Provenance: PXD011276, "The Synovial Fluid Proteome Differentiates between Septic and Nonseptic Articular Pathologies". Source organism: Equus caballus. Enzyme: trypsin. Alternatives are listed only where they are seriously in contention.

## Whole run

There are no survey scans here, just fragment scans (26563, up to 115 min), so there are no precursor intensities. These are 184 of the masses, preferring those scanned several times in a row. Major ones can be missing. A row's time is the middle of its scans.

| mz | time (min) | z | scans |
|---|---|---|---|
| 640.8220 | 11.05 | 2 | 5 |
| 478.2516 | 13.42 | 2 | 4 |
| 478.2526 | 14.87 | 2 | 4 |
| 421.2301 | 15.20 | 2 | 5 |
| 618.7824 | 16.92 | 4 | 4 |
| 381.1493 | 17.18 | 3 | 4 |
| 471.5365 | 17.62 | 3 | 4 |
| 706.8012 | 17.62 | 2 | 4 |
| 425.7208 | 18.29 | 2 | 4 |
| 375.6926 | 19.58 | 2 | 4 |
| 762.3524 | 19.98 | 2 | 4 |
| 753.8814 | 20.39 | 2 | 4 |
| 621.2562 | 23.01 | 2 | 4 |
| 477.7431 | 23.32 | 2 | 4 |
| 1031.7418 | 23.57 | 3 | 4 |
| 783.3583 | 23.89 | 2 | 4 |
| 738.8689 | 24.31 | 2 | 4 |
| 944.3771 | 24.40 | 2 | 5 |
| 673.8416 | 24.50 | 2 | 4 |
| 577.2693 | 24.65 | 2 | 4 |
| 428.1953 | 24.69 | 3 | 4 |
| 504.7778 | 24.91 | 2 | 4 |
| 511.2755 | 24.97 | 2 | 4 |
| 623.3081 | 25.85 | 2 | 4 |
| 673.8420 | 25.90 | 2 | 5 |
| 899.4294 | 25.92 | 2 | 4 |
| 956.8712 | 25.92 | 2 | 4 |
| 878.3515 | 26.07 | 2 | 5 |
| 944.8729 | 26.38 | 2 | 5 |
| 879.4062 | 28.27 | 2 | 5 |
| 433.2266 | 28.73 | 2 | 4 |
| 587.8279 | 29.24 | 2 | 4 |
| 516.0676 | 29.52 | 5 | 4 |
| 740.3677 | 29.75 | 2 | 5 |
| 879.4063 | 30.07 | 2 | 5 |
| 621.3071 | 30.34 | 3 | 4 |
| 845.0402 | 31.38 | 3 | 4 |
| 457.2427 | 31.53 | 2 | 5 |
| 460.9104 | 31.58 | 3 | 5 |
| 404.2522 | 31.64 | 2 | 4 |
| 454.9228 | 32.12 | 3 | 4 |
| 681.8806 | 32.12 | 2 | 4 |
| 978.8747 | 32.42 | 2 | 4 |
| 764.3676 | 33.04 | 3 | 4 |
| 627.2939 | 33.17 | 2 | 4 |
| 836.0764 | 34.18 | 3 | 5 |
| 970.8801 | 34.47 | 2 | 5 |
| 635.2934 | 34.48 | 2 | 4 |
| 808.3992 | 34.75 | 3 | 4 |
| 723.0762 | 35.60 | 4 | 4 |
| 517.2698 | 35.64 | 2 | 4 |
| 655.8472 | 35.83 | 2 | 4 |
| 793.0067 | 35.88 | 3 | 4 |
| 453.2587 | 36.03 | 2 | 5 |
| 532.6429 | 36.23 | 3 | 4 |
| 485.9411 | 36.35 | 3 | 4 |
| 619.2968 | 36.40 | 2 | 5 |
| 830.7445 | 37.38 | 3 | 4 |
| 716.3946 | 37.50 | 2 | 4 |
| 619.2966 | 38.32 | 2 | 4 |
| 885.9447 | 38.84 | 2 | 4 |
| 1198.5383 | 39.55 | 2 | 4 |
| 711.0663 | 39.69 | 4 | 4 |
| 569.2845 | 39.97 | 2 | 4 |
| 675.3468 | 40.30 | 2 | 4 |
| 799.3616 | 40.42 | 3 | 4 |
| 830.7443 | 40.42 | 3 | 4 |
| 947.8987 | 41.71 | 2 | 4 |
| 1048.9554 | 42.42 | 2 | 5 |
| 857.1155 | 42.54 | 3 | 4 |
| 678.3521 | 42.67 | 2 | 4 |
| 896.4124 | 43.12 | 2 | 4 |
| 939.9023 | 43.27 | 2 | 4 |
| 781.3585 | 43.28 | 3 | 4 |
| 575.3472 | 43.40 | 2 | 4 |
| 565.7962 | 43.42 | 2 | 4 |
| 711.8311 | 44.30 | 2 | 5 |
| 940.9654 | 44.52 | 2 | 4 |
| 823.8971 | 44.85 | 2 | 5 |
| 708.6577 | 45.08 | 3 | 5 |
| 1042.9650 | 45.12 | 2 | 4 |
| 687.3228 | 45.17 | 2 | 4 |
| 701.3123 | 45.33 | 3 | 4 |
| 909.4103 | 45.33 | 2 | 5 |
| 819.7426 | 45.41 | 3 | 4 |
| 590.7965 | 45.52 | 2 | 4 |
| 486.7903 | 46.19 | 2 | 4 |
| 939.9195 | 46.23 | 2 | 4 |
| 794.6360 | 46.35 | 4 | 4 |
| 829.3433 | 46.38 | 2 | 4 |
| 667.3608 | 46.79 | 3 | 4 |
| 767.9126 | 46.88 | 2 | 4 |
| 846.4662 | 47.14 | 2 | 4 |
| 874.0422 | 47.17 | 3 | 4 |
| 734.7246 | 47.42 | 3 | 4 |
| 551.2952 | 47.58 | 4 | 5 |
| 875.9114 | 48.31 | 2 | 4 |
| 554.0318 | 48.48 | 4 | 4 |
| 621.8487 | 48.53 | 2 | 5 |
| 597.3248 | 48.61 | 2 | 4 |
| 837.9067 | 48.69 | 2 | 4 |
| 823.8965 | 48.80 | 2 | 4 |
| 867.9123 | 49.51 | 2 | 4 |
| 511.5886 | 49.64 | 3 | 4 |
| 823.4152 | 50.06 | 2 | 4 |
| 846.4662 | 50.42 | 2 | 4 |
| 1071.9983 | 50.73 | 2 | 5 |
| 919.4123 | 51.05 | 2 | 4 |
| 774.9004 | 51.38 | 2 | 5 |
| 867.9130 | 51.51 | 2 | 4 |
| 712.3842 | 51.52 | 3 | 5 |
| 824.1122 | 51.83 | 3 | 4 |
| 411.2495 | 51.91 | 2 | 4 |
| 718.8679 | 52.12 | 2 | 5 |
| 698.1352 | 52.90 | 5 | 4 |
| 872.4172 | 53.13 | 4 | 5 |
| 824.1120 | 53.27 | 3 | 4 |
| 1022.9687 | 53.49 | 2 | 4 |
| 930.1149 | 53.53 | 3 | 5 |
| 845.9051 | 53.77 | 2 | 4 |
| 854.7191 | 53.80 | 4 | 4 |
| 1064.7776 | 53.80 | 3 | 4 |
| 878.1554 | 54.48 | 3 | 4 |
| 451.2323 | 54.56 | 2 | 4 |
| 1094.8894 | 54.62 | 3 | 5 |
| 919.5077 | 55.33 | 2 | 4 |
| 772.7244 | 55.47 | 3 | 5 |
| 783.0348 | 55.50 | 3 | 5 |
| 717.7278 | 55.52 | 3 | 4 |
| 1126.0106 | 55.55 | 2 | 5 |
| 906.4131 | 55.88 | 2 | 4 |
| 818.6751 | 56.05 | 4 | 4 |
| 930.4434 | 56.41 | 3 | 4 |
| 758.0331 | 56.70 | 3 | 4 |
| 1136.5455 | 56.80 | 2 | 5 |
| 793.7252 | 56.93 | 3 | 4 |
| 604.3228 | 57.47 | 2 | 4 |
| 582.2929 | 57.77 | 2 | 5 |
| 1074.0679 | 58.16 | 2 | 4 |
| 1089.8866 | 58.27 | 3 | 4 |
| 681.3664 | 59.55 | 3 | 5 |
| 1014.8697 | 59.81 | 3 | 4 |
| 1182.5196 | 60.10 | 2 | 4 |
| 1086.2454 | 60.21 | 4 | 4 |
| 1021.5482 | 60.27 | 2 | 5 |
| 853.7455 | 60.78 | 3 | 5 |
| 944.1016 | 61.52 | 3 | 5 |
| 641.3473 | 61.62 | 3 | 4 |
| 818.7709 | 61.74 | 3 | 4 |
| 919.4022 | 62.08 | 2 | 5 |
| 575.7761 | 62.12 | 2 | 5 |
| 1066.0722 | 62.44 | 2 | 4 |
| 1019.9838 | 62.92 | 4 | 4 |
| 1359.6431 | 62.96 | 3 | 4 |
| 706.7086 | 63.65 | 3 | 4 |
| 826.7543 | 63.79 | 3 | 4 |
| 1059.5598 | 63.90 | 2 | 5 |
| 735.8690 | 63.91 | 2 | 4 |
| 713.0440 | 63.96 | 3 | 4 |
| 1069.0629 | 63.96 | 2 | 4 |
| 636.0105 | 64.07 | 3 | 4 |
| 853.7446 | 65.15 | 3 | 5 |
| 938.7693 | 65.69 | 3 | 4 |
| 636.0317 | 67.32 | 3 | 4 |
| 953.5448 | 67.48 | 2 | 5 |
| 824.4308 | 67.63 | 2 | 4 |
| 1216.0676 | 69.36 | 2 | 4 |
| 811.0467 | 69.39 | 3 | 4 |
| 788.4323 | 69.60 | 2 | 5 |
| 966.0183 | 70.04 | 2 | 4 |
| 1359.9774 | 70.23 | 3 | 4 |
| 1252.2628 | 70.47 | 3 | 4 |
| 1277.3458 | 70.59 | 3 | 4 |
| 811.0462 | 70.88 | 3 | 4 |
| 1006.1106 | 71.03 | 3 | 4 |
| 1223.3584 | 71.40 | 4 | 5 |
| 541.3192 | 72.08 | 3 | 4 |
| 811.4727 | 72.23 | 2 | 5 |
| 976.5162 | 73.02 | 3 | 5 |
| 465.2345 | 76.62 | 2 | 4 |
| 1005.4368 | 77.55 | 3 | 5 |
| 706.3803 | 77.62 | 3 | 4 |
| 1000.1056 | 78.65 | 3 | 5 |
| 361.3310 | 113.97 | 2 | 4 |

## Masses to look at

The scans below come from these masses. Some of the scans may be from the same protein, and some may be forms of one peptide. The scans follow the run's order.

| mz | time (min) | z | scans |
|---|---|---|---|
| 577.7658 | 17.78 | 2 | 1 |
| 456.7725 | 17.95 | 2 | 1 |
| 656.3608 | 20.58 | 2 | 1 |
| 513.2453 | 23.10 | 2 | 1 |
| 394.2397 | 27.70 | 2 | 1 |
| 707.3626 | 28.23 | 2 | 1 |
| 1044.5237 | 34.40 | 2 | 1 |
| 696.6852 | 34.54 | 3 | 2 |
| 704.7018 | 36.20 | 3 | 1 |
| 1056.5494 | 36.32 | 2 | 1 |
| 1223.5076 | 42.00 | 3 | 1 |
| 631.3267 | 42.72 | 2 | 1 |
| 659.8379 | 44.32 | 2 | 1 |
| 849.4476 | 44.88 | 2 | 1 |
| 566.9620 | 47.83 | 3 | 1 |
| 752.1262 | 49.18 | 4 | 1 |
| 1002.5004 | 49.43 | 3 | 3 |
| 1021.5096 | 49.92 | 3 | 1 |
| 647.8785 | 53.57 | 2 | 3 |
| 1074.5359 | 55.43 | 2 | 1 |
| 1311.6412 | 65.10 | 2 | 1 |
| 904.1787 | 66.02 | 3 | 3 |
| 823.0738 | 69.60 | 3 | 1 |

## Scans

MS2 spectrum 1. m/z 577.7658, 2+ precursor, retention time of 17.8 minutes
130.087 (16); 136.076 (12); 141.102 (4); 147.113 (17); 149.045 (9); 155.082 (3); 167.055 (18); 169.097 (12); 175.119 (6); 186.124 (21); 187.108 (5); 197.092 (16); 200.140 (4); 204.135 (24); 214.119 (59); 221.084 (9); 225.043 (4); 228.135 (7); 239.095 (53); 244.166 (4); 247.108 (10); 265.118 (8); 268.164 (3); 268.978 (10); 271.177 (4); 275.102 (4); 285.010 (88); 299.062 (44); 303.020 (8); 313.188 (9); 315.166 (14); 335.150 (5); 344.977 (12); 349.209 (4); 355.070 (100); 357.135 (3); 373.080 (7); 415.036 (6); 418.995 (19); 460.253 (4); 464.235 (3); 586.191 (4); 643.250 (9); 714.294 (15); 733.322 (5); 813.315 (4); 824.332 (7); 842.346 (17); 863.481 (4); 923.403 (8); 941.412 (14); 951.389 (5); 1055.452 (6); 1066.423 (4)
Fragment ions:
147.113  y1+ +K
204.135  y2+ +G
643.250  y6+
842.346  y8+ +QA
941.412  y9+ +V
1055.452  y10+ +N
214.119  b2+ +VN
313.188  b3+ +V
951.389  b9+
130.087  y1-NH3+
187.108  y2-NH3+
824.332  y8-H2O+
923.403  y9-H2O+
197.092  b2-NH3+
186.124  a2+
Sequences that fit:
#1 VNVQAGAC(cam)EGK plus a sodium ion in place of a proton (+21.982 Da), site not determined - 90%

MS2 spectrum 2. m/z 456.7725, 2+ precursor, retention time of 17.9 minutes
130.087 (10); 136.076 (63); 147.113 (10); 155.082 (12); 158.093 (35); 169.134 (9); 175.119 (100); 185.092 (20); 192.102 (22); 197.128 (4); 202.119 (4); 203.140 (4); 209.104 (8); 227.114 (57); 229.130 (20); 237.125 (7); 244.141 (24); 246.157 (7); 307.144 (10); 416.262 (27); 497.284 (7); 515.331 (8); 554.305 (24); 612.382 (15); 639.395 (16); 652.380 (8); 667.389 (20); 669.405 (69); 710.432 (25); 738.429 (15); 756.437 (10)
Fragment ions:
175.119  y1+ +R
246.157  y2+ +A
416.262  y4+ +GL
515.331  y5+ +V
612.382  y6+ +P
669.405  y7+ +G
244.141  b2+ +SR
497.284  b5+ +GPV
554.305  b6+ +G
667.389  b7+ +L
738.429  b8+ +A
158.093  y1-NH3+
229.130  y2-NH3+
652.380  y7-NH3+
227.114  b2-NH3+
639.395  a7+
710.432  a8+
155.082  GP internal
169.134  PV-CO internal
197.128  PV internal
Sequences that fit:
#1 SRGPVGLAR - 99%

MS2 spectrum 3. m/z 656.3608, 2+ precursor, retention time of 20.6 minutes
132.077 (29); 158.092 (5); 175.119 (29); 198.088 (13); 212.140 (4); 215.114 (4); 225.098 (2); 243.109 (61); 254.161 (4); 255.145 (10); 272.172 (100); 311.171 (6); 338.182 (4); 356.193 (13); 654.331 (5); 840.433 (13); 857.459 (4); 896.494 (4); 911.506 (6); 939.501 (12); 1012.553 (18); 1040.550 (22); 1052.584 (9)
Fragment ions:
175.119  y1+ +R
272.172  y2+ +P
857.459  y7+
243.109  b2+ +(cam)-GQ
356.193  b3+ +I
911.506  b8+
1040.550  b9+ +E
158.092  y1-NH3+
254.161  y2-H2O+
255.145  y2-NH3+
654.331  y5-NH3+
840.433  y7-NH3+
939.501  y8-NH3+
1052.584  y9-NH3+
225.098  b2-H2O+
338.182  b3-H2O+
215.114  a2+
1012.553  a9+
Sequences that fit:
#1 (cam)-GQIVSVNREPR - 75%
#2 anything else - 25%

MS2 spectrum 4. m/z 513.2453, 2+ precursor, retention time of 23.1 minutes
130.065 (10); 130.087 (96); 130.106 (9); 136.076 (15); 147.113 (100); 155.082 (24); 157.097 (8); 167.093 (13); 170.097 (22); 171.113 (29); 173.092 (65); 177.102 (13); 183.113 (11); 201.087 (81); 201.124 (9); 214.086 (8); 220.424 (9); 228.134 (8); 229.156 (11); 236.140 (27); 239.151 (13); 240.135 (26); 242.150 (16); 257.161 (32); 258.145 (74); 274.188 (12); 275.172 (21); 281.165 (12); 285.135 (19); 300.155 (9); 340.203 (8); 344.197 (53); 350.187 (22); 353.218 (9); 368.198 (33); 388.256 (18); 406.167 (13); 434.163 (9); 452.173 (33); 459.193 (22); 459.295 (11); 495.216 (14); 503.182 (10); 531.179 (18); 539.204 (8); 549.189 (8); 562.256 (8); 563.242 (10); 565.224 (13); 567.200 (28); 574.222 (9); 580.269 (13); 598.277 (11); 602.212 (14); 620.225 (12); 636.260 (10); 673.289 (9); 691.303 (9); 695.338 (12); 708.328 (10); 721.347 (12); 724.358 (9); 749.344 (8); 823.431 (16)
Fragment ions:
147.113  y1+ +K
275.172  y2+ +Q
388.256  y3+ +L
459.295  y4+ +A
598.277  y5+ +D(al)
201.087  b2+ +AE
300.155  b3+ +V
567.200  b5+ +QD(al)
130.087  y1-NH3+
257.161  y2-H2O+
258.145  y2-NH3+
580.269  y5-H2O+
708.328  y6-H2O+
549.189  b5-H2O+
620.225  b6-H2O+
173.092  a2+
539.204  a5+
228.134  VQ internal
242.150  LQ internal
452.173  QD(al)AL internal
Sequences that fit:
#1 AEVQDALQK with an aluminium ion in place of three protons (+23.958 Da); the site is not settled - 90%

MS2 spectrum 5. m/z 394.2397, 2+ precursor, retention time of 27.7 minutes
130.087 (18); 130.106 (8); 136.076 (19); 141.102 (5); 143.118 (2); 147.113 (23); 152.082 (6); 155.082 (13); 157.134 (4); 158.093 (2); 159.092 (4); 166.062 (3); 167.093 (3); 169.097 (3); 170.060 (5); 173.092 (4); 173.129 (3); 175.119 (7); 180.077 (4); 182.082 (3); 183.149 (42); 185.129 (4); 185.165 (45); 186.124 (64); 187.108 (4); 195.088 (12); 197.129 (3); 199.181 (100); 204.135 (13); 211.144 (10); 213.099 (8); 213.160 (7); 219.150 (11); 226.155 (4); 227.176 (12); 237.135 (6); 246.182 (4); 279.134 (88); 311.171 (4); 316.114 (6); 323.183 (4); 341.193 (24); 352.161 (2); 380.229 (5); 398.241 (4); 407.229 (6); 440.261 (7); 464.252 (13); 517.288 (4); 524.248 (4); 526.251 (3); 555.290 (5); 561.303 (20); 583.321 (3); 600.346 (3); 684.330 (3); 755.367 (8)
Fragment ions:
182.082  y1+ +Y
279.134  y2+ +P
407.229  y3+ +K
464.252  y4+ +G
561.303  y5+ +P
227.176  b2+ +II
199.181  a2+
380.229  PGKP internal
136.076  immonium Y
Sequences that fit:
#1 IIPGKPY - 95%

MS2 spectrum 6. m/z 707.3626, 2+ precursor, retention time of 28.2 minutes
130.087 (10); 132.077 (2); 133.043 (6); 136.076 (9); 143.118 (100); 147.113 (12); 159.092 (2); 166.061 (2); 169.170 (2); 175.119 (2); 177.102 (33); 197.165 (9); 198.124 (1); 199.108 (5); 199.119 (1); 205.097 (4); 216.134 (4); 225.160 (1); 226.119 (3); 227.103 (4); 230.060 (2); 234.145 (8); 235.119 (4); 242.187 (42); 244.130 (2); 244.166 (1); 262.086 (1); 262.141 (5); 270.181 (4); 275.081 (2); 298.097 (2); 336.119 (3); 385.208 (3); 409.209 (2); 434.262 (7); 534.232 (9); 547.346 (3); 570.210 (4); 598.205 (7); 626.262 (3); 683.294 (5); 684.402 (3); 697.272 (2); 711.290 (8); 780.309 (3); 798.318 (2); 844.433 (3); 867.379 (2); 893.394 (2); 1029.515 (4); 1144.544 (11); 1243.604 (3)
Fragment ions:
147.113  y1+ +K
234.145  y2+ +S
434.262  y4+ +SL
547.346  y5+ +I
684.402  y6+ +H
844.433  y7+ +C(cam)
1029.515  y9+ +GQ
1144.544  y10+ +D
1243.604  y11+ +V
270.181  b2+ +(cam)-LV
385.208  b3+ +D
867.379  b7+
130.087  y1-NH3+
216.134  y2-H2O+
143.118  a1+
242.187  a2+
298.097  C(cam)H internal
133.043  immonium C(cam)
Sequences that fit:
#1 (cam)-LVDGQC(cam)HISLSK - 90%

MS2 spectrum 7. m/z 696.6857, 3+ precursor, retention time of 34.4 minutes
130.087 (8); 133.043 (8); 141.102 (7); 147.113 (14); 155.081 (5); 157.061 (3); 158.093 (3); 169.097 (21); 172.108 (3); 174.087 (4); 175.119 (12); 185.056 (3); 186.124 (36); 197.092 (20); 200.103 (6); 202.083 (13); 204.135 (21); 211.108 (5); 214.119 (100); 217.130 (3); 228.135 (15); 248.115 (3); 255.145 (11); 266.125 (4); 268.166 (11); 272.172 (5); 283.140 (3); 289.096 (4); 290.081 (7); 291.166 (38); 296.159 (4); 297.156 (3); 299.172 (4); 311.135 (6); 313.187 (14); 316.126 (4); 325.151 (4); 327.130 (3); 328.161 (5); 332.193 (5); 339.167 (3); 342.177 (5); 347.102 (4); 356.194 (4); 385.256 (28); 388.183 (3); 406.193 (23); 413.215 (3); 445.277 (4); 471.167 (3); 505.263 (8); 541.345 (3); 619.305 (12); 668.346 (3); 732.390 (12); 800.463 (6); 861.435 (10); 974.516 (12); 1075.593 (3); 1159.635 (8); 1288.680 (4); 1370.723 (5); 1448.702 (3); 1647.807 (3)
Relative to scan 1, the neutral mass is about 933.52 Da heavier. Shared peaks include scan 1's b2+, b3+, y1+ and y2+.
Fragment ions:
147.113  y1+ +K
204.135  y2+ +G
291.166  y3+ +S
406.193  y4+ +D
505.263  y5+ +V
619.305  y6+ +N
732.390  y7+ +L
861.435  y8+ +E
974.516  y9+ +L
1159.635  y11+ +GK
1288.680  y12+ +E
1448.702  y13+ +C(cam)
1647.807  y16+ +AGA
214.119  b2+ +VN
313.187  b3+ +V
130.087  y1-NH3+
388.183  y4-H2O+
197.092  b2-NH3+
296.159  b3-NH3+
186.124  a2+
172.108  QA-CO internal
200.103  QA internal
228.135  VQ internal
289.096  GAC(cam) internal
290.081  C(cam)E internal
299.172  VQA internal
328.161  QAGA internal
342.177  NVQ internal
347.102  C(cam)EG internal
356.194  VQAG internal
413.215  NVQA internal
133.043  immonium C(cam)
Sequences that fit:
#1 VNVQAGAC(cam)EGKLELNVDSGK - 99%

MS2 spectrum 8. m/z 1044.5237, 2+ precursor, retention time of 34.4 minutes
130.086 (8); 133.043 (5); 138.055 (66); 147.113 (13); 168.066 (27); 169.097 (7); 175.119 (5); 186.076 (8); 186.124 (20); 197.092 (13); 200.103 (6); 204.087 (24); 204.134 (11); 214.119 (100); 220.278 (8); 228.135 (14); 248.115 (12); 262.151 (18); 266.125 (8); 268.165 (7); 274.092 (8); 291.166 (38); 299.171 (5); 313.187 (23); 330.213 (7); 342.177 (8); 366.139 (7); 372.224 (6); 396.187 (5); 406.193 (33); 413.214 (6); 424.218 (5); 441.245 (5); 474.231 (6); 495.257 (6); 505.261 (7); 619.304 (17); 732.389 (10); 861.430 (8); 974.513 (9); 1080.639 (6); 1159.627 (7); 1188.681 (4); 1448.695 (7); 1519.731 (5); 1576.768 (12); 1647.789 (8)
Same neutral mass as scan 7, at another charge and at about the same time. The peaks in common include scan 7's y5+, y6+, y7+, y8+, y9+, y11+, y13+ and y16+.
Fragment ions:
147.113  y1+ +K
204.134  y2+ +G
291.166  y3+ +S
406.193  y4+ +D
505.261  y5+ +V
619.304  y6+ +N
732.389  y7+ +L
861.430  y8+ +E
974.513  y9+ +L
1159.627  y11+ +GK
1448.695  y13+ +C(cam)E
1519.731  y14+ +A
1576.768  y15+ +G
1647.789  y16+ +A
214.119  b2+ +VN
313.187  b3+ +V
441.245  b4+ +Q
130.086  y1-NH3+
197.092  b2-NH3+
424.218  b4-NH3+
495.257  b5-NH3+
186.124  a2+
200.103  QA internal
228.135  VQ internal
299.171  VQA internal
342.177  NVQ internal
413.214  NVQA internal
133.043  immonium C(cam)
Sequences that fit:
#1 VNVQAGAC(cam)EGKLELNVDSGK - 99%

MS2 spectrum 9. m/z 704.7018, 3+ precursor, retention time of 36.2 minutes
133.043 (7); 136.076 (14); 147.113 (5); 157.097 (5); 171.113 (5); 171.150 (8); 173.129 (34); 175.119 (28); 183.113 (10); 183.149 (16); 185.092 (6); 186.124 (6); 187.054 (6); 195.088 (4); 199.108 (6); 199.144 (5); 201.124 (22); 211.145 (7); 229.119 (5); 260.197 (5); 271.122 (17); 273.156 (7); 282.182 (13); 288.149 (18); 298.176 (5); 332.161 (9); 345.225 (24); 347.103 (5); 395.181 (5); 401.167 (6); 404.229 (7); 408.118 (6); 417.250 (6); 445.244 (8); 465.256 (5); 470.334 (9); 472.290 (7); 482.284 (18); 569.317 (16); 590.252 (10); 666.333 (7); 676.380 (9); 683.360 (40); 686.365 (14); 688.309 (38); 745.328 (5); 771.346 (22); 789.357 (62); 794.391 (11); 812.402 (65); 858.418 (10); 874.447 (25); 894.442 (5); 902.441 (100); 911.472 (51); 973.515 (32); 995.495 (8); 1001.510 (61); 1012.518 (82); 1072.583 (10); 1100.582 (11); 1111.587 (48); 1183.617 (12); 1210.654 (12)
Fragment ions:
175.119  y1+ +R
345.225  y3+ +GL
482.284  y4+ +H
569.317  y5+ +S
683.360  y6+ +N
812.402  y7+ +E
911.472  y8+ +V
1012.518  y9+ +T
1111.587  y10+ +V
1210.654  y11+ +V
288.149  b2+ +MR
688.309  b6+
789.357  b7+ +T
395.181  b7++
902.441  b8+ +L
1001.510  b9+ +V
1100.582  b10+ +V
465.256  y4-NH3+
666.333  y6-NH3+
794.391  y7-H2O+
894.442  y8-NH3+
995.495  y9-NH3+
271.122  b2-NH3+
771.346  b7-H2O+
1183.617  b11-H2O+
874.447  a8+
973.515  a9+
1072.583  a10+
157.097  PS-CO internal
171.113  GL internal
171.150  VV-CO internal
173.129  VT-CO internal
183.113  VT-H2O internal
185.092  PS internal
195.088  HG internal
199.144  VV internal
201.124  VT internal
229.119  VE internal
401.167  PSTD internal
Sequences that fit:
#1 MRPSTDTLVVTVENSHGLR - 99%

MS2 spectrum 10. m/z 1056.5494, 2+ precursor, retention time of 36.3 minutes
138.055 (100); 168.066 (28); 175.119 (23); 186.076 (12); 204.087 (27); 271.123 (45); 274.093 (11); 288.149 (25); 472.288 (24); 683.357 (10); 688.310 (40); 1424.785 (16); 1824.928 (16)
The same neutral mass as scan 9, in a different charge state and at about the same time. Shared peaks include scan 9's b2+, b6+, y1+ and y6+.
Fragment ions:
175.119  y1+ +R
683.357  y6+
1424.785  y13+
1824.928  y17+
288.149  b2+ +MR
688.310  b6+
271.123  b2-NH3+
Sequences that fit:
#1 MRPSTDTLVVTVENSHGLR - 60%
#2 anything else - 40%

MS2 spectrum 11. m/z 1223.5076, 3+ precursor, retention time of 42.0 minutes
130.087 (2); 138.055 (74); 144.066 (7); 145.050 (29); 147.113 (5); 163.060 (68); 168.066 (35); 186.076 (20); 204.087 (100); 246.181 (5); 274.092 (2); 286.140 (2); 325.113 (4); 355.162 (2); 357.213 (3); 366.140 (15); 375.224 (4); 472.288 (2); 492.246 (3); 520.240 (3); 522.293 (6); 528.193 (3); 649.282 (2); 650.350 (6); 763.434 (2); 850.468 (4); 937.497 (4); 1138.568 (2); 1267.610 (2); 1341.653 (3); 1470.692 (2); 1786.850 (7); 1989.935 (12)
Fragment ions:
147.113  y1+ +K
246.181  y2+ +V
375.224  y3+ +E
522.293  y4+ +F
650.350  y5+ +Q
763.434  y6+ +I
850.468  y7+ +S
937.497  y8+ +S
1138.568  y10+ +SN
1267.610  y11+ +E
520.240  b5+
649.282  b6+ +E
130.087  y1-NH3+
357.213  y3-H2O+
492.246  a5+
138.055  ox HexNAc fragment
144.066  ox HexNAc fragment
168.066  ox HexNAc-2H2O
186.076  ox HexNAc-H2O
204.087  ox HexNAc
274.092  ox NeuAc-H2O
366.140  ox HexHexNAc
528.193  ox Hex2HexNAc
1786.850  Y0+
1989.935  Y1+
286.140  DGL internal
Sequences that fit:
#1 FSDGLESNSSIQFEVK with an N-glycan of about 1882 Da, composition not settled - 90%

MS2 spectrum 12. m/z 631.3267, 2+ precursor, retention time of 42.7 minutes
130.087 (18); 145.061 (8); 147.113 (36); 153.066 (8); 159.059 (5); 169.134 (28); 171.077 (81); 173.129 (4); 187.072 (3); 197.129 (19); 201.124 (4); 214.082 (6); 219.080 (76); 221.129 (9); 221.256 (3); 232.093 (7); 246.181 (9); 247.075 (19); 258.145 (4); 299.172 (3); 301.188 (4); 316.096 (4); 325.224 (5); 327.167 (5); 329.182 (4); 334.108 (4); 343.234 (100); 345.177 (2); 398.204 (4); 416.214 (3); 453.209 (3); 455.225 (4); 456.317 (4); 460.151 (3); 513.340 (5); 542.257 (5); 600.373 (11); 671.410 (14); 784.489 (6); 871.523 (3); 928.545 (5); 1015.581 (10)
Fragment ions:
147.113  y1+ +K
246.181  y2+ +V
343.234  y3+ +P
456.317  y4+ +I
513.340  y5+ +G
600.373  y6+ +S
671.410  y7+ +A
784.489  y8+ +L
871.523  y9+ +S
928.545  y10+ +G
1015.581  y11+ +S
247.075  b2+ +DM
334.108  b3+ +S
130.087  y1-NH3+
325.224  y3-H2O+
316.096  b3-H2O+
460.151  b5-H2O+
219.080  a2+
145.061  SG internal
169.134  PV-CO internal
173.129  SL-CO internal
197.129  PV internal
201.124  SL internal
214.082  SGS-H2O internal
232.093  SGS internal
258.145  GSL internal
329.182  GSLA internal
345.177  SGSL internal
Sequences that fit:
#1 DMSGSLASGIPVK - 99%

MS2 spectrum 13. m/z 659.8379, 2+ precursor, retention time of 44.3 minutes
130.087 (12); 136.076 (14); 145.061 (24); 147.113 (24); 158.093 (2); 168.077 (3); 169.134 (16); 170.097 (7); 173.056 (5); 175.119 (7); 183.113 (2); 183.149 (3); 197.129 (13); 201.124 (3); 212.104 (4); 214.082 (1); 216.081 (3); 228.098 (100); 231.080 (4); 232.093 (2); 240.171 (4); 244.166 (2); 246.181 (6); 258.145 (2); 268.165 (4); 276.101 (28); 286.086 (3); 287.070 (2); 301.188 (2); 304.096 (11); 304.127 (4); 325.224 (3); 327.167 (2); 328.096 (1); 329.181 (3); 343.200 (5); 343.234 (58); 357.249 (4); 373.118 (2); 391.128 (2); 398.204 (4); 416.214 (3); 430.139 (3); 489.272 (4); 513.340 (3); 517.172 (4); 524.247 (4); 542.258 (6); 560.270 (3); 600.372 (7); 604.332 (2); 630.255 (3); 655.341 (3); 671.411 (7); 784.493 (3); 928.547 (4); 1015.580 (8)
Against scan 12, this peptide measures about 57.02 Da heavier. Recurring here: that scan's y2+, y3+, y5+, y6+, y7+, y8+, y10+ and y11+. Moved by the same mass: that scan's b2+ to 304.096, b3+ to 391.128.
Fragment ions:
147.113  y1+ +K
246.181  y2+ +V
343.234  y3+ +P
513.340  y5+ +GI
600.372  y6+ +S
671.411  y7+ +A
784.493  y8+ +L
928.547  y10+ +GS
1015.580  y11+ +S
173.056  b1+ +(cam)-D
304.096  b2+ +M
391.128  b3+ +S
130.087  y1-NH3+
325.224  y3-H2O+
286.086  b2-H2O+
373.118  b3-H2O+
430.139  b4-H2O+
517.172  b5-H2O+
630.255  b6-H2O+
145.061  a1+
276.101  a2+
169.134  PV-CO internal
183.113  SL-H2O internal
197.129  PV internal
201.124  SL internal
214.082  SGS-H2O internal
232.093  SGS internal
258.145  GSL internal
268.165  GIP internal
329.181  GSLA internal
Sequences that fit:
#1 (cam)-DMSGSLASGIPVK - 85%
#2 anything else - 15%

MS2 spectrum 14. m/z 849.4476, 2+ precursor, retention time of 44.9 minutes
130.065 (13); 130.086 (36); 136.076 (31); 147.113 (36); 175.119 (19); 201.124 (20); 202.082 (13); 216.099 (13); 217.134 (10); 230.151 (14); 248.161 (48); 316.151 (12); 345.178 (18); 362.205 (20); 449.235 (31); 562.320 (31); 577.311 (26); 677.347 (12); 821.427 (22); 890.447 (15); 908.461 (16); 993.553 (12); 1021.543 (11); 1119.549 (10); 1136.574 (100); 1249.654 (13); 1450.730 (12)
Fragment ions:
147.113  y1+ +K
248.161  y2+ +T
362.205  y3+ +N
449.235  y4+ +S
562.320  y5+ +L
677.347  y6+ +D
577.311  b5+
821.427  b7+ +PF
908.461  b8+ +S
1021.543  b9+ +L
1136.574  b10+ +D
1249.654  b11+ +L
1450.730  b13+ +SN
130.086  y1-NH3+
230.151  y2-H2O+
345.178  y3-NH3+
890.447  b8-H2O+
1119.549  b10-NH3+
993.553  a9+
201.124  SL internal
202.082  SN internal
216.099  NT internal
316.151  SLD internal
Sequences that fit:
#1 RFVSSPFSLDLSNTK - 99%

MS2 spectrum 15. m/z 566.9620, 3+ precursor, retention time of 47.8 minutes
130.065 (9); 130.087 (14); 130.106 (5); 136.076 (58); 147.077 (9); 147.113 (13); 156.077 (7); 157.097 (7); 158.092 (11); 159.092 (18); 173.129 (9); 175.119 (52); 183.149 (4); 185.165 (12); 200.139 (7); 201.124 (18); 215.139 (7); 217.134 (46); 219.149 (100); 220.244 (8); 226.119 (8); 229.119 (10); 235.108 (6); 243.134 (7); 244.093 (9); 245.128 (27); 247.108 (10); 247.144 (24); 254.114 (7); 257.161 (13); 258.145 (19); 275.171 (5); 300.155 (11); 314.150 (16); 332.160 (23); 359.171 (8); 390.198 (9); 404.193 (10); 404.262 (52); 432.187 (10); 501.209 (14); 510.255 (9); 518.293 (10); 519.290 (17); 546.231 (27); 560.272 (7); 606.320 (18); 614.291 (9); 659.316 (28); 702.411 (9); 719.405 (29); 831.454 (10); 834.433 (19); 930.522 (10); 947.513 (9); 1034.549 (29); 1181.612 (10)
Fragment ions:
175.119  y1+ +R
404.262  y3+ +TK
519.290  y4+ +N(deam)
606.320  y5+ +S
719.405  y6+ +L
834.433  y7+ +D
947.513  y8+ +L
1034.549  y9+ +S
1181.612  y10+ +F
247.144  b2+ +FV
158.092  y1-NH3+
219.149  a2+
314.150  SPF-H2O internal
332.160  SPF internal
560.272  PFSLD internal
Sequences that fit:
#1 FVSSPFSLDLSN(deam)TKR - 99%

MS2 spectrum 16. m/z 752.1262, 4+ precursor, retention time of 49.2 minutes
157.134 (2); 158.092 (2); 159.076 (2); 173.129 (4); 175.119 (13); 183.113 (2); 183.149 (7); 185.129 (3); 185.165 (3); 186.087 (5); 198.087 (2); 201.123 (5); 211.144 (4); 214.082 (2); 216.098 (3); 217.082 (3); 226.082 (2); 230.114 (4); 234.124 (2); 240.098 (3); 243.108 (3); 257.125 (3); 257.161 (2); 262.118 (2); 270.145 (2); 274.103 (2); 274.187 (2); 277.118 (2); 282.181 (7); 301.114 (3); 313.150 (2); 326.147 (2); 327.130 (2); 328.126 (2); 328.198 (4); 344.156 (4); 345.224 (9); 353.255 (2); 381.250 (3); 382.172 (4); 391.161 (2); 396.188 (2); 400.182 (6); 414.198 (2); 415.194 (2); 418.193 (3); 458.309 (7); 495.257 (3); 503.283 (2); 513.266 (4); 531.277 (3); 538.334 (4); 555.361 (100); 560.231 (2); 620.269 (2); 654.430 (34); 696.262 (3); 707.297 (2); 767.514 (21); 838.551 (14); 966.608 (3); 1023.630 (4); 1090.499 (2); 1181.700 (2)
Fragment ions:
175.119  y1+ +R
274.187  y2+ +V
345.224  y3+ +A
458.309  y4+ +I
555.361  y5+ +P
654.430  y6+ +V
767.514  y7+ +I
838.551  y8+ +A
966.608  y9+ +Q
1023.630  y10+ +G
1181.700  y12+ +GT
201.123  b2+ +LS
531.277  b6+
1090.499  b11+
158.092  y1-NH3+
257.161  y2-NH3+
328.198  y3-NH3+
538.334  y5-NH3+
183.113  b2-H2O+
270.145  b3-H2O+
414.198  b5-H2O+
513.266  b6-H2O+
173.129  a2+
503.283  a6+
157.134  AI-CO internal
159.076  GT internal
183.149  PI-CO internal
185.129  AI internal
186.087  GQ internal
198.087  NT-H2O internal
211.144  PI internal
216.098  NT internal
217.082  SE internal
230.114  TQ internal
234.124  NF-CO internal
243.108  QN internal
257.125  GQA internal
262.118  NF internal
274.103  TDG internal
277.118  FE internal
282.181  PIA internal
326.147  TQN-H2O internal
344.156  TQN internal
381.250  AIVP internal
391.161  NFE internal
Sequences that fit:
#1 LSSGSVSETQNFEQNTDGTGQAIVPIAVR - 99%

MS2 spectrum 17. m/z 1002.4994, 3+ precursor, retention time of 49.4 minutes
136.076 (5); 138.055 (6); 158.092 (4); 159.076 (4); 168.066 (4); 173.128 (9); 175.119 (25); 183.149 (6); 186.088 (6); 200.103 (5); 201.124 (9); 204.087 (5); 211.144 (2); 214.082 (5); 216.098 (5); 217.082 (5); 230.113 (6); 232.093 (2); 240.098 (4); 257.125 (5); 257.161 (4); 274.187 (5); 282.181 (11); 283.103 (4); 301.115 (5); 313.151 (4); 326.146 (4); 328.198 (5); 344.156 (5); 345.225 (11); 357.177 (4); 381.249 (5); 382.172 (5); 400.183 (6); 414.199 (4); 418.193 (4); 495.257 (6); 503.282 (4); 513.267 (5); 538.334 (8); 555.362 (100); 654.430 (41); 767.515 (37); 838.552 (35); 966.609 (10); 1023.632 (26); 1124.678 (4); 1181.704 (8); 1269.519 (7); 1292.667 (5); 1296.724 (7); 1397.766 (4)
The same neutral mass as scan 16, at another charge and at about the same time. Shared peaks include that scan's y3+, y5+, y6+, y7+, y8+, y9+, y10+ and y12+.
Fragment ions:
175.119  y1+ +R
274.187  y2+ +V
345.225  y3+ +A
555.362  y5+ +PI
654.430  y6+ +V
767.515  y7+ +I
838.552  y8+ +A
966.609  y9+ +Q
1023.632  y10+ +G
1124.678  y11+ +T
1181.704  y12+ +G
1296.724  y13+ +D
1397.766  y14+ +T
201.124  b2+ +LS
158.092  y1-NH3+
257.161  y2-NH3+
328.198  y3-NH3+
538.334  y5-NH3+
414.199  b5-H2O+
513.267  b6-H2O+
173.128  a2+
159.076  GT internal
183.149  PI-CO internal
186.088  GQ internal
200.103  QA internal
211.144  PI internal
214.082  SSG-H2O internal
216.098  NT internal
217.082  SE internal
230.113  TQ internal
232.093  SSG internal
257.125  GQA internal
282.181  PIA internal
326.146  TQN-H2O internal
344.156  TQN internal
381.249  AIVP internal
Sequences that fit:
#1 LSSGSVSETQNFEQNTDGTGQAIVPIAVR - 99%

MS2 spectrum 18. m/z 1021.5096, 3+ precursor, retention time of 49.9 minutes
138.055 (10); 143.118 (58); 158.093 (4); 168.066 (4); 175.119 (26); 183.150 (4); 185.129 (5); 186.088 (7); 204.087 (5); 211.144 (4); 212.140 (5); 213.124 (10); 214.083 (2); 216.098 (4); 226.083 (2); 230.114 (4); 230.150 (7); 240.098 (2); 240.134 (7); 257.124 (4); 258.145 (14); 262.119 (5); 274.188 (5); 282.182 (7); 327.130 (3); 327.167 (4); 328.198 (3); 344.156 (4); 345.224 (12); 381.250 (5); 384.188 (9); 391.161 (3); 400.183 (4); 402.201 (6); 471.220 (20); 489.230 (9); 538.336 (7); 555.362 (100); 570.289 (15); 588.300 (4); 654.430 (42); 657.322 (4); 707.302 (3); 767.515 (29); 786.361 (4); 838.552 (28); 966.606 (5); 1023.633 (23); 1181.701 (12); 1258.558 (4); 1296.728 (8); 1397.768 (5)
Compared with scan 17, this peptide measures about 57.03 Da heavier. The peaks in common include scan 17's y6+, y7+, y8+, y9+, y10+, y12+, y13+ and y14+.
Fragment ions:
175.119  y1+ +R
274.188  y2+ +V
345.224  y3+ +A
555.362  y5+ +PI
654.430  y6+ +V
767.515  y7+ +I
838.552  y8+ +A
966.606  y9+ +Q
1023.633  y10+ +G
1181.701  y12+ +GT
1296.728  y13+ +D
1397.768  y14+ +T
258.145  b2+ +(cam)-LS
402.201  b4+ +SG
489.230  b5+ +S
588.300  b6+ +V
158.093  y1-NH3+
328.198  y3-NH3+
538.336  y5-NH3+
240.134  b2-H2O+
327.167  b3-H2O+
384.188  b4-H2O+
471.220  b5-H2O+
570.289  b6-H2O+
657.322  b7-H2O+
786.361  b8-H2O+
143.118  a1+
230.150  a2+
183.150  PI-CO internal
185.129  AI internal
186.088  GQ internal
211.144  PI internal
216.098  NT internal
230.114  TQ internal
257.124  GQA internal
262.119  NF internal
282.182  PIA internal
344.156  TQN internal
381.250  AIVP internal
391.161  NFE internal
Sequences that fit:
#1 (cam)-LSSGSVSETQNFEQNTDGTGQAIVPIAVR - 75%
#2 anything else - 25%

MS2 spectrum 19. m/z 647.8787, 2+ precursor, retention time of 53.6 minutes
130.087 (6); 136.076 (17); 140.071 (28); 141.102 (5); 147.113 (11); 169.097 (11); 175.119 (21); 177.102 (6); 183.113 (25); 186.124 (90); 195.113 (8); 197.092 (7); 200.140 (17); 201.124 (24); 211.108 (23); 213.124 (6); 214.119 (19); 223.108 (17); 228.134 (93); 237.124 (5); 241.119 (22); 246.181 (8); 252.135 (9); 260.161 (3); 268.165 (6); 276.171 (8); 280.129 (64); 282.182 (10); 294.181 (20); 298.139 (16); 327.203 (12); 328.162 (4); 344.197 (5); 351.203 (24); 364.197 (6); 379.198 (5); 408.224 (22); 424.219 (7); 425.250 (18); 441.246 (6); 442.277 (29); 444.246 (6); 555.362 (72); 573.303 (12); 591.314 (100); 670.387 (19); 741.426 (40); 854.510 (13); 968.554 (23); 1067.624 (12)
Fragment ions:
175.119  y1+ +R
442.277  y4+ +PGL
555.362  y5+ +L
670.387  y6+ +D
741.426  y7+ +A
854.510  y8+ +I
968.554  y9+ +N
1067.624  y10+ +V
228.134  b2+ +LN
327.203  b3+ +V
441.246  b4+ +N
425.250  y4-NH3+
211.108  b2-NH3+
424.219  b4-NH3+
200.140  a2+
268.165  LPG internal
328.162  NVN internal
Sequences that fit:
#1 LNVNIADLPGLR - 99%

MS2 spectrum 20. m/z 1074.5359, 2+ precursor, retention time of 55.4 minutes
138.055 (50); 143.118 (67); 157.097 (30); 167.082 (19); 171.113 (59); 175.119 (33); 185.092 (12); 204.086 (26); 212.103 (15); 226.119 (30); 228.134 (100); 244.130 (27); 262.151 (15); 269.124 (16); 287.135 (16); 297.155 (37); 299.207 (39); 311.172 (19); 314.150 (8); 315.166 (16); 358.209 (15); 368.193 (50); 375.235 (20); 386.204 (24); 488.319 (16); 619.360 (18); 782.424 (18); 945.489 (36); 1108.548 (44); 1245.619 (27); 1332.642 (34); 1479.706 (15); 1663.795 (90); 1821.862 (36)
Fragment ions:
175.119  y1+ +R
262.151  y2+ +S
375.235  y3+ +L
488.319  y4+ +I
619.360  y5+ +M
782.424  y6+ +Y
945.489  y7+ +Y
1108.548  y8+ +Y
1245.619  y9+ +H
1332.642  y10+ +S
1479.706  y11+ +F
1663.795  y13+ +PS
1821.862  y15+ +SA
171.113  b2+ +AV
228.134  b3+ +G
358.209  y3-NH3+
143.118  a2+
157.097  VG internal
167.082  PS-H2O internal
185.092  PS internal
226.119  GVS-H2O internal
244.130  GVS internal
315.166  GVSA internal
Sequences that fit:
#1 AVGVSAPSFSHYYYMILSR - 99%

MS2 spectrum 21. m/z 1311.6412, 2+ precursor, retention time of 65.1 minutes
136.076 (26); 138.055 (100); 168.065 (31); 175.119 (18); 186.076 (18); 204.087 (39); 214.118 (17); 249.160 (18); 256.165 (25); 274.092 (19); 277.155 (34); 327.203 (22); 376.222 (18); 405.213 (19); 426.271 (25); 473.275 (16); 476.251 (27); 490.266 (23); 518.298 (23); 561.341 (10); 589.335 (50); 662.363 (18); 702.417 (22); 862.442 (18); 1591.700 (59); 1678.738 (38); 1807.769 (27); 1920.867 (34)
Fragment ions:
175.119  y1+ +R
662.363  y5+
862.442  y7+ +AE
1591.700  y14+
1678.738  y15+ +S
1807.769  y16+ +E
1920.867  y17+ +I
277.155  b2+ +LY
376.222  b3+ +V
518.298  b5+ +AA
589.335  b6+ +A
702.417  b7+ +I
249.160  a2+
561.341  a6+
214.118  AAA internal
256.165  AAI internal
327.203  AAAI internal
405.213  YVAA internal
136.076  immonium Y
Sequences that fit:
#1 LYVAAAIIESPGGEMEEAELTSWR - 90%

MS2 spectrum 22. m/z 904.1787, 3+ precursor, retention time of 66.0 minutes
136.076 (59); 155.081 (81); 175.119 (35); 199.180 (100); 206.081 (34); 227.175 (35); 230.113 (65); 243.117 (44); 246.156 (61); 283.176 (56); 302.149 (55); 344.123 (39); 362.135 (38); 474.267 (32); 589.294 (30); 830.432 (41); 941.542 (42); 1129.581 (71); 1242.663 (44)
Fragment ions:
175.119  y1+ +R
246.156  y2+ +A
474.267  y4+ +VE
589.294  y5+ +D
830.432  y7+ +QL
1129.581  y10+ +GEI
1242.663  y11+ +L
227.175  b2+ +II
199.180  a2+
155.081  PG internal
283.176  PGK internal
302.149  PGF internal
136.076  immonium Y
Sequences that fit:
#1 IIPGKPYILTAPGFLGEIQLDVEAR - 90%

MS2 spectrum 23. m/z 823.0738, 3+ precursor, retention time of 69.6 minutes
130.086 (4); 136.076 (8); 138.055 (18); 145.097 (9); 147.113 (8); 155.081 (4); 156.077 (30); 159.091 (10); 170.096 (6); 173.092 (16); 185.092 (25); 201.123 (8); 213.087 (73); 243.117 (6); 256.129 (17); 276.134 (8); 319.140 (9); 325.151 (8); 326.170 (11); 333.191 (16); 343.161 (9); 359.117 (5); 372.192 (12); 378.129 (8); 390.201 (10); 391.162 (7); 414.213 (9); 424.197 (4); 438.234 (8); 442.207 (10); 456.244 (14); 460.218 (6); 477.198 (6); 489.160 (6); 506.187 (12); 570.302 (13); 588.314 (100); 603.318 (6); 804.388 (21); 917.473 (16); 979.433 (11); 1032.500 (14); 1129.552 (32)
Fragment ions:
147.113  y1+ +K
333.191  y2+ +W
588.314  y5+ +PGT
804.388  y7+ +SE
917.473  y8+ +I
1032.500  y9+ +D
1129.552  y10+ +P
173.092  b2+ +TA
979.433  b9+
130.086  y1-NH3+
570.302  y5-H2O+
155.081  b2-H2O+
256.129  b3-H2O+
343.161  b4-H2O+
456.244  b5-H2O+
603.318  b6-H2O+
145.097  a2+
185.092  PD-CO internal
201.123  SI internal
213.087  PD internal
276.134  FQ internal
326.170  IPD internal
359.117  QDD internal
378.129  DDF internal
391.162  FQD internal
442.207  PGTW internal
477.198  DDFV internal
506.187  FQDD internal
159.091  immonium W
Sequences that fit:
#1 TATSIFQDDFVIPDISEPGTWK - 90%

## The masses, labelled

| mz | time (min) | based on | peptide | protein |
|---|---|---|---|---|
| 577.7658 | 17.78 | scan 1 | VNVQAGAC(cam)EGK with a sodium ion in place of a proton (+21.982 Da); the site is not settled | C4a anaphylatoxin (A0A9L0R7H5) |
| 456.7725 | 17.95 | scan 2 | SRGPVGLAR | C4a anaphylatoxin (A0A9L0R7H5) |
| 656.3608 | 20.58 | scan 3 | (cam)-GQIVSVNREPR (uncertain) | C4a anaphylatoxin (A0A9L0R7H5), if the peptide is right |
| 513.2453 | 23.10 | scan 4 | AEVQDALQK plus an aluminium ion in place of three protons (+23.958 Da), site not determined | C4a anaphylatoxin (A0A9L0R7H5) |
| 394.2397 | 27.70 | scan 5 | IIPGKPY | C4a anaphylatoxin (A0A9L0R7H5) |
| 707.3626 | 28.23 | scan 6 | (cam)-LVDGQC(cam)HISLSK | C4a anaphylatoxin (A0A9L0R7H5) |
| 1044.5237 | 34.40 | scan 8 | VNVQAGAC(cam)EGKLELNVDSGK | C4a anaphylatoxin (A0A9L0R7H5) |
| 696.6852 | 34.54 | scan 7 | VNVQAGAC(cam)EGKLELNVDSGK | C4a anaphylatoxin (A0A9L0R7H5) |
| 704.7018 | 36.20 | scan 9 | MRPSTDTLVVTVENSHGLR | C4a anaphylatoxin (A0A9L0R7H5) |
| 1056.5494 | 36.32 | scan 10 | MRPSTDTLVVTVENSHGLR (uncertain) | C4a anaphylatoxin (A0A9L0R7H5), if the peptide is right |
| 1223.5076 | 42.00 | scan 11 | FSDGLESNSSIQFEVK with an N-glycan of about 1882 Da, composition not settled | C4a anaphylatoxin (A0A9L0R7H5) |
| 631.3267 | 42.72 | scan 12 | DMSGSLASGIPVK | C4a anaphylatoxin (A0A9L0R7H5) |
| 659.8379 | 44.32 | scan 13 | (cam)-DMSGSLASGIPVK | C4a anaphylatoxin (A0A9L0R7H5) |
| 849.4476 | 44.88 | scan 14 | RFVSSPFSLDLSNTK | C4a anaphylatoxin (A0A9L0R7H5) |
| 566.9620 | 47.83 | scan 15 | FVSSPFSLDLSN(deam)TKR | C4a anaphylatoxin (A0A9L0R7H5) |
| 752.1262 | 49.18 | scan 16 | LSSGSVSETQNFEQNTDGTGQAIVPIAVR | C4a anaphylatoxin (A0A9L0R7H5) |
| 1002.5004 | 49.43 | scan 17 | LSSGSVSETQNFEQNTDGTGQAIVPIAVR | C4a anaphylatoxin (A0A9L0R7H5) |
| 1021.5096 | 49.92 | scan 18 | (cam)-LSSGSVSETQNFEQNTDGTGQAIVPIAVR (uncertain) | C4a anaphylatoxin (A0A9L0R7H5), if the peptide is right |
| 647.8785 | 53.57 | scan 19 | LNVNIADLPGLR | C4a anaphylatoxin (A0A9L0R7H5) |
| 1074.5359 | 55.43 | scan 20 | AVGVSAPSFSHYYYMILSR | C4a anaphylatoxin (A0A9L0R7H5) |
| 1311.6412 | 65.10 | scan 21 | LYVAAAIIESPGGEMEEAELTSWR | C4a anaphylatoxin (A0A9L0R7H5) |
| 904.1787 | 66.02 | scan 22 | IIPGKPYILTAPGFLGEIQLDVEAR | C4a anaphylatoxin (A0A9L0R7H5) |
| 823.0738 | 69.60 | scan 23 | TATSIFQDDFVIPDISEPGTWK | C4a anaphylatoxin (A0A9L0R7H5) |

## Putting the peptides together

- Scans 1, 2, 4, 5, 6, 7, 8, 9, 11, 12, 13, 14, 15, 16, 17, 19, 20, 21, 22 and 23: 17 peptides of C4a anaphylatoxin (LOC100059239, A0A9L0R7H5). These scans cover residues 167-185, 193-214, 219-234, 245-269, 305-376, 392-404, 409-437, 494-512, 560-579 and 748-756 of its 1744 residues. Scans 3, 10 and 18 may belong here too.